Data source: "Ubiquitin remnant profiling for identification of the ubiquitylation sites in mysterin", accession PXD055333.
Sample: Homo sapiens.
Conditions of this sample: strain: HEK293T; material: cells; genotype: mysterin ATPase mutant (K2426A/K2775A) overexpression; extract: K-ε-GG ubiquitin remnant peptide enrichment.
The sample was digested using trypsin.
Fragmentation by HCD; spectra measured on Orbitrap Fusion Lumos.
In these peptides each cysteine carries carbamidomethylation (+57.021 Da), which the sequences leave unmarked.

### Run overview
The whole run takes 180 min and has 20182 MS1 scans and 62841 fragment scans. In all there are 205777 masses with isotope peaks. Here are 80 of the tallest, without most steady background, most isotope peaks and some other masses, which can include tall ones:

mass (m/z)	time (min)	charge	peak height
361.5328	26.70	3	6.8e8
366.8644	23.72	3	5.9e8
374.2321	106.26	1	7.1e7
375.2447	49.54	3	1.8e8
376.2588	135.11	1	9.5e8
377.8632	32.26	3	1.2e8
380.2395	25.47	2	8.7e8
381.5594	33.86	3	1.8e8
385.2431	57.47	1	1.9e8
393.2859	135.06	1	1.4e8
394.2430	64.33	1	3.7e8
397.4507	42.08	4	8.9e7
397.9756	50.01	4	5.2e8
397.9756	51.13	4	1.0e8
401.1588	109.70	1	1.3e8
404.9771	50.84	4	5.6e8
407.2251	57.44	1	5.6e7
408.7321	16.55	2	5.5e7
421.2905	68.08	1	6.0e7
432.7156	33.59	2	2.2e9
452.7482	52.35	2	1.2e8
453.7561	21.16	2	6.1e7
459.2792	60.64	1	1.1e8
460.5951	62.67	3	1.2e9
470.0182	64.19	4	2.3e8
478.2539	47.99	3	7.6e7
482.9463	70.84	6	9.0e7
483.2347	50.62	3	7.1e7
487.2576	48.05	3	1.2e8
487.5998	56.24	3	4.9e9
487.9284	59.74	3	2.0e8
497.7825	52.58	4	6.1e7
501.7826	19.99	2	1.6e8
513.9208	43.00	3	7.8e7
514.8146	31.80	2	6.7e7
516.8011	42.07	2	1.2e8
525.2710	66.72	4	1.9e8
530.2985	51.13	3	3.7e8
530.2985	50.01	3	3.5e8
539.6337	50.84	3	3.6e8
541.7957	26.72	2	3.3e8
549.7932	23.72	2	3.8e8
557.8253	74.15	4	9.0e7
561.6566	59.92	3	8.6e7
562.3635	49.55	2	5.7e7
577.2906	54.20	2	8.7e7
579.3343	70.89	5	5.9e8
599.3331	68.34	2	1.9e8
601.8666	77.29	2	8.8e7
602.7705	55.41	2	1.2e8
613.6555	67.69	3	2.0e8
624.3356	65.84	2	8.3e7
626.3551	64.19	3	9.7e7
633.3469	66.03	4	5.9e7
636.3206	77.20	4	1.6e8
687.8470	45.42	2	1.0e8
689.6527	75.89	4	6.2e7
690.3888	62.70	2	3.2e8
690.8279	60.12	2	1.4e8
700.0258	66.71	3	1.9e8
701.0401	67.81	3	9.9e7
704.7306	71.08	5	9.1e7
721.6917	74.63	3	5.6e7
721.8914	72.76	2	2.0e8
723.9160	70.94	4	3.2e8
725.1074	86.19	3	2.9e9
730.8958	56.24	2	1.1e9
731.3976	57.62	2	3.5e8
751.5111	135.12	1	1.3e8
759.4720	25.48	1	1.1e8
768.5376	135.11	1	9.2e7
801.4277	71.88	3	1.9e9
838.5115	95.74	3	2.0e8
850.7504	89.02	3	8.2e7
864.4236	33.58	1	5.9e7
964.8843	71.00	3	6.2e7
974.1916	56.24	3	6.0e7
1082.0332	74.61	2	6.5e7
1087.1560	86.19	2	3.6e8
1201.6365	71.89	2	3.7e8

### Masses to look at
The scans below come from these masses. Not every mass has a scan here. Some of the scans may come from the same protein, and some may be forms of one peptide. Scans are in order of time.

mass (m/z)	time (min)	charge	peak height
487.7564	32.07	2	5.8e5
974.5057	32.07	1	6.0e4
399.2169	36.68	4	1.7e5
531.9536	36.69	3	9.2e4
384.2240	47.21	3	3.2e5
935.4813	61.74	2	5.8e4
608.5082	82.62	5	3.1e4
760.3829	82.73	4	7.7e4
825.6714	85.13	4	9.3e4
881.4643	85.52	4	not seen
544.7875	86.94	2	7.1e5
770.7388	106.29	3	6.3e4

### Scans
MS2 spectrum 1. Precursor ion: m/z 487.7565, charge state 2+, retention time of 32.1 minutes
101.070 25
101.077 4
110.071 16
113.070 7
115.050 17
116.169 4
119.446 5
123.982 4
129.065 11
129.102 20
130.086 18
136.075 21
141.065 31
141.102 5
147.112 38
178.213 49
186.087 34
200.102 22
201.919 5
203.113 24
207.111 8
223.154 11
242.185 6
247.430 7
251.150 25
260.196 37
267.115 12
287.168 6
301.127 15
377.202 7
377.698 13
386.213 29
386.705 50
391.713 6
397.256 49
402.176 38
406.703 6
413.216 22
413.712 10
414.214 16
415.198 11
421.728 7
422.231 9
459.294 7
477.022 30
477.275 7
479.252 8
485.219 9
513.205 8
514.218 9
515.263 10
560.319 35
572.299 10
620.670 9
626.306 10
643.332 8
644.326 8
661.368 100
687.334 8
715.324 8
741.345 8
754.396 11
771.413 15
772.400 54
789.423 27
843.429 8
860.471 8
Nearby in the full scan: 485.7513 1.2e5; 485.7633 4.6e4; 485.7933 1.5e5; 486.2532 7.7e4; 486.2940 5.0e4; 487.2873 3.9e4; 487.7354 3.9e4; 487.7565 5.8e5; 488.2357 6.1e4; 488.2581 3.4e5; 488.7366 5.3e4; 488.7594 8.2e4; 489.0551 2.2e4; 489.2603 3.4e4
Sequences that fit:
* GGAQTYHLK (almost certain)
Labelled peaks:
101.070	immonium Q
110.071	immonium H
115.050	b2
129.065	int. GA
129.102	y1-H2O
130.086	y1-NH3
136.075	immonium Y
147.112	y1
186.087	b3
200.102	int. AQ
223.154	int. HL-CO
242.185	y2-H2O
251.150	int. HL
260.196	y2
301.127	int. YH
386.213	y6-H2O^2
386.705	y6-NH3^2
397.256	y3
402.176	int. TYH
414.214	int. YHL
415.198	b5
421.728	y7-H2O^2
479.252	parent-NH3^2
515.263	int. TYHL
560.319	y4
661.368	y5
715.324	b7
771.413	y6-H2O
772.400	y6-NH3
789.423	y6
843.429	y7-NH3
860.471	y7

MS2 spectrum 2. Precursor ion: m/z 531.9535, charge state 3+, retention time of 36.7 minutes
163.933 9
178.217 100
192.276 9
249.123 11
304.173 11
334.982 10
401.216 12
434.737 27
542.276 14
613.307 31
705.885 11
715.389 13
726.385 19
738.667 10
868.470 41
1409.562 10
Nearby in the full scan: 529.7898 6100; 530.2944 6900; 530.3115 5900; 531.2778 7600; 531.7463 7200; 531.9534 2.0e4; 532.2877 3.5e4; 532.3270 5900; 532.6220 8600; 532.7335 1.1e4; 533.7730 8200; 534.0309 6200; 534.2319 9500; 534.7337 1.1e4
Sequences that fit:
* RSPGGSALPK[+114.0429]QPER (highly likely)
Labelled peaks:
401.216	y3
434.737	y6^2
542.276	b6
613.307	b7
726.385	b8
868.470	y6

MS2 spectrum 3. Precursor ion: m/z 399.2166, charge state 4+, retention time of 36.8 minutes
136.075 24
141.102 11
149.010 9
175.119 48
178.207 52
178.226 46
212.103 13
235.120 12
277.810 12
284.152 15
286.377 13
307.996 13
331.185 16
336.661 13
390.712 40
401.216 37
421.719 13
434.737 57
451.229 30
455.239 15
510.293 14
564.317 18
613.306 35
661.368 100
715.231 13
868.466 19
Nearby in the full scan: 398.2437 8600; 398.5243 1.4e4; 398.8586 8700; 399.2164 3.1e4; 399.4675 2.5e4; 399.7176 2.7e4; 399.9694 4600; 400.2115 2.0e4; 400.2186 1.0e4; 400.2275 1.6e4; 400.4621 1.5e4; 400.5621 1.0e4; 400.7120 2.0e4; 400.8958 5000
Same neutral mass as scan 2, in a different charge state and at about the same time. Recurring here: that scan's b7, y3, y6 and y6^2.
Sequences that fit:
* RSPGGSALPK[+114.0429]QPER (highly likely)
Labelled peaks:
175.119	y1
212.103	int. PGG
401.216	y3
434.737	y6^2
455.239	b5
613.306	b7
868.466	y6

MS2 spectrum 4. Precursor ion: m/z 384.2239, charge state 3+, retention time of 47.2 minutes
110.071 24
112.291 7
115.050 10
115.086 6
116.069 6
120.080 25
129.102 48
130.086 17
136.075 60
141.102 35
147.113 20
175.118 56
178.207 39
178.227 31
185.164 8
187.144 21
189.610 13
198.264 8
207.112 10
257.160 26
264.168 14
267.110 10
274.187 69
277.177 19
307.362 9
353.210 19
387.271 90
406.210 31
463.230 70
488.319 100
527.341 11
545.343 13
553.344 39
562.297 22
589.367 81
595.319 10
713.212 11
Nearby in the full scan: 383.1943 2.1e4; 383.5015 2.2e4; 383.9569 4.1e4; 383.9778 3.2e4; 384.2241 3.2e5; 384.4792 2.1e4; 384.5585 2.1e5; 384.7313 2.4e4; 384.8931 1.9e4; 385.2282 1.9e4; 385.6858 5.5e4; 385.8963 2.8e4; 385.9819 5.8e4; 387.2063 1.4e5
Sequences that fit:
* K[+114.0429]YGVTTIVR (more likely than not)
* K[+114.0429]YGVTTLVR (less likely)
The I/L forms fit the peaks equally well.
Labelled peaks for the first candidate:
136.075	immonium Y
175.118	y1
257.160	y2-NH3
274.187	y2
387.271	y3
406.210	b2
463.230	b3
488.319	y4
562.297	b4
589.367	y5

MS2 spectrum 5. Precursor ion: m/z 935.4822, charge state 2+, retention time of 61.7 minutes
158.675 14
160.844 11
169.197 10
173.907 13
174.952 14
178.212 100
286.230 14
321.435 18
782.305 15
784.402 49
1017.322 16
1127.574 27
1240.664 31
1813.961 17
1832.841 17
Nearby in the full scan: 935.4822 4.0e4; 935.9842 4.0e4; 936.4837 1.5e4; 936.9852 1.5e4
Sequences that fit:
* NCK[+114.0429]ILLTEPPMNPTK (about even)
Labelled peaks:
784.402	y7
1127.574	y10
1240.664	y11

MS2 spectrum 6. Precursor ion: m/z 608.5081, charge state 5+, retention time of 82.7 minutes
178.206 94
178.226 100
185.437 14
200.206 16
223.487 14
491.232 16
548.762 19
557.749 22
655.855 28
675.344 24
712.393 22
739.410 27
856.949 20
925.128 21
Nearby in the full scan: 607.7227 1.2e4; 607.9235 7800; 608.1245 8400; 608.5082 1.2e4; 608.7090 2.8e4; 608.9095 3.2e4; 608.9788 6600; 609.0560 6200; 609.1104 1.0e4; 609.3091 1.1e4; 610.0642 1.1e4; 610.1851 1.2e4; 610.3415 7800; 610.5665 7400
Sequences that fit:
* QDKEGALGEADVIECLSLEK[+114.0429]LVNEHK (about even)
Labelled peaks:
491.232	b10-H2O^2
557.749	b11^2
655.855	y10^2
712.393	y11^2
739.410	y6
856.949	y13^2

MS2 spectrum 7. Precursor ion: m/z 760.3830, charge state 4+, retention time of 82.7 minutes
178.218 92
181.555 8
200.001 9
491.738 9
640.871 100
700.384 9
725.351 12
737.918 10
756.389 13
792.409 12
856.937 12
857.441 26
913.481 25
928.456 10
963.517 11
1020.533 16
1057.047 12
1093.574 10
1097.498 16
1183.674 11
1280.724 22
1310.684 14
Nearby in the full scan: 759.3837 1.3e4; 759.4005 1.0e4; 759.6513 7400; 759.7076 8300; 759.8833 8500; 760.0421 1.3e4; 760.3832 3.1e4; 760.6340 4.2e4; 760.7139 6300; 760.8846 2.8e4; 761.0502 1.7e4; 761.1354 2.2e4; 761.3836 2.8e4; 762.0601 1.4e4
Sequences that fit:
* QDKEGALGEADVIECLSLEK[+114.0429]LVNEHK (about even)
* QDKEGALGEADVIECLSLEKLVNEHK[+114.0429] (less likely)
Same sequence; the site is what is uncertain.
Labelled peaks for the first candidate:
725.351	b7-NH3
792.409	y12^2
856.937	y13^2
913.481	y14^2
1020.533	y16^2
1093.574	y8-NH3
1310.684	y10

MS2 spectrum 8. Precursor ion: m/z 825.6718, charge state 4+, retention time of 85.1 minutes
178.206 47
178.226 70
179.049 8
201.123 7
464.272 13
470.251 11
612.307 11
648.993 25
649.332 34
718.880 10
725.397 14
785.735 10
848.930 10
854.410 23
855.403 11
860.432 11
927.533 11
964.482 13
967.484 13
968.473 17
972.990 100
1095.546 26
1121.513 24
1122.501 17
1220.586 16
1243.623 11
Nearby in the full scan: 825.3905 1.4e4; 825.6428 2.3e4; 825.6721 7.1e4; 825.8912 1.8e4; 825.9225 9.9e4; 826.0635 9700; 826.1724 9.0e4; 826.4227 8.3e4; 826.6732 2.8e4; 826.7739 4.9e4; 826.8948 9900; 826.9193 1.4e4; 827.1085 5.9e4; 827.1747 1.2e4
Sequences that fit:
* VPIWDQDIQFLPGSQK[+114.0429]LVTCTGYHQVR (highly likely)
Labelled peaks:
201.123	int. VT
612.307	int. PGSQK[+114.0429]
648.993	y16^3
649.332	y16^3+i
725.397	int. PGSQK[+114.0429]L
854.410	b7
860.432	y7
964.482	y16-NH3^2
967.484	b8
972.990	y16^2
1095.546	b9
1121.513	y9
1220.586	y10

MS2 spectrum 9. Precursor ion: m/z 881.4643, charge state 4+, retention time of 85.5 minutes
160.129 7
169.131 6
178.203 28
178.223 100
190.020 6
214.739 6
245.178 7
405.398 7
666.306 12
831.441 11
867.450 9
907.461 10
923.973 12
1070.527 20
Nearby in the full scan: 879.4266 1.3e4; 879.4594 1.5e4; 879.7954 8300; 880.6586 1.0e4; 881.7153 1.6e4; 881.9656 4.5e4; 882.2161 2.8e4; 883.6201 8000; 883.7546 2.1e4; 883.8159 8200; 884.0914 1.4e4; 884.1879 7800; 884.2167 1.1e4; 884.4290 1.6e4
Sequences that fit:
* NAPQFK[+114.0429]ANHAELILANPSPVLIYQISSSETR (about even)
Labelled peaks:
666.306	y6
831.441	b14^2
907.461	y8
923.973	b16^2
1070.527	y9

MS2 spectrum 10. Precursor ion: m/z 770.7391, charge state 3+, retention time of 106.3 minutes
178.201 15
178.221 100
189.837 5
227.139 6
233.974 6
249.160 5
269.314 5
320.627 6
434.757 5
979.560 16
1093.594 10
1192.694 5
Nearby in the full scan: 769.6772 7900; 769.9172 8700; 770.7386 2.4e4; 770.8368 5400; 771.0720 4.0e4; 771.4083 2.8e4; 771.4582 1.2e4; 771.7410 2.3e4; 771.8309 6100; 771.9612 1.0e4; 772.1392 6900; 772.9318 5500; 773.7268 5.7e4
Sequences that fit:
* [+42.0106]-ALYDEDLLK[+114.0429]NPFYLALQK (about even)
Labelled peaks:
227.139	b2
979.560	y8
1093.594	y9

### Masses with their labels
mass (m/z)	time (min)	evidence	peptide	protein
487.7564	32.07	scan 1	GGAQTYHLK	OSBP
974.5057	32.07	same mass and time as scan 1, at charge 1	GGAQTYHLK	OSBP
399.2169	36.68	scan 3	RSPGGSALPK[+114.0429]QPER	TMEM127
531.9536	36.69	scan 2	RSPGGSALPK[+114.0429]QPER	TMEM127
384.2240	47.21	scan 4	K[+114.0429]YGVTTIVR (I or L uncertain)	PTP4A1 (or a close relative)
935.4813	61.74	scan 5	NCK[+114.0429]ILLTEPPMNPTK (uncertain)	ACTR2, if the peptide is right
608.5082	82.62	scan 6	QDKEGALGEADVIECLSLEK[+114.0429]LVNEHK (uncertain)	ARL13B, if the peptide is right
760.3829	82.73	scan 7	QDKEGALGEADVIECLSLEK[+114.0429]LVNEHK (uncertain)	ARL13B, if the peptide is right
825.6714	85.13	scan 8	VPIWDQDIQFLPGSQK[+114.0429]LVTCTGYHQVR	WDR74
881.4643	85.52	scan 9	NAPQFK[+114.0429]ANHAELILANPSPVLIYQISSSETR (uncertain)	SQLE, if the peptide is right
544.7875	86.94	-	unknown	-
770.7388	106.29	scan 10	[+42.0106]-ALYDEDLLK[+114.0429]NPFYLALQK (uncertain)	ANKRD27, if the peptide is right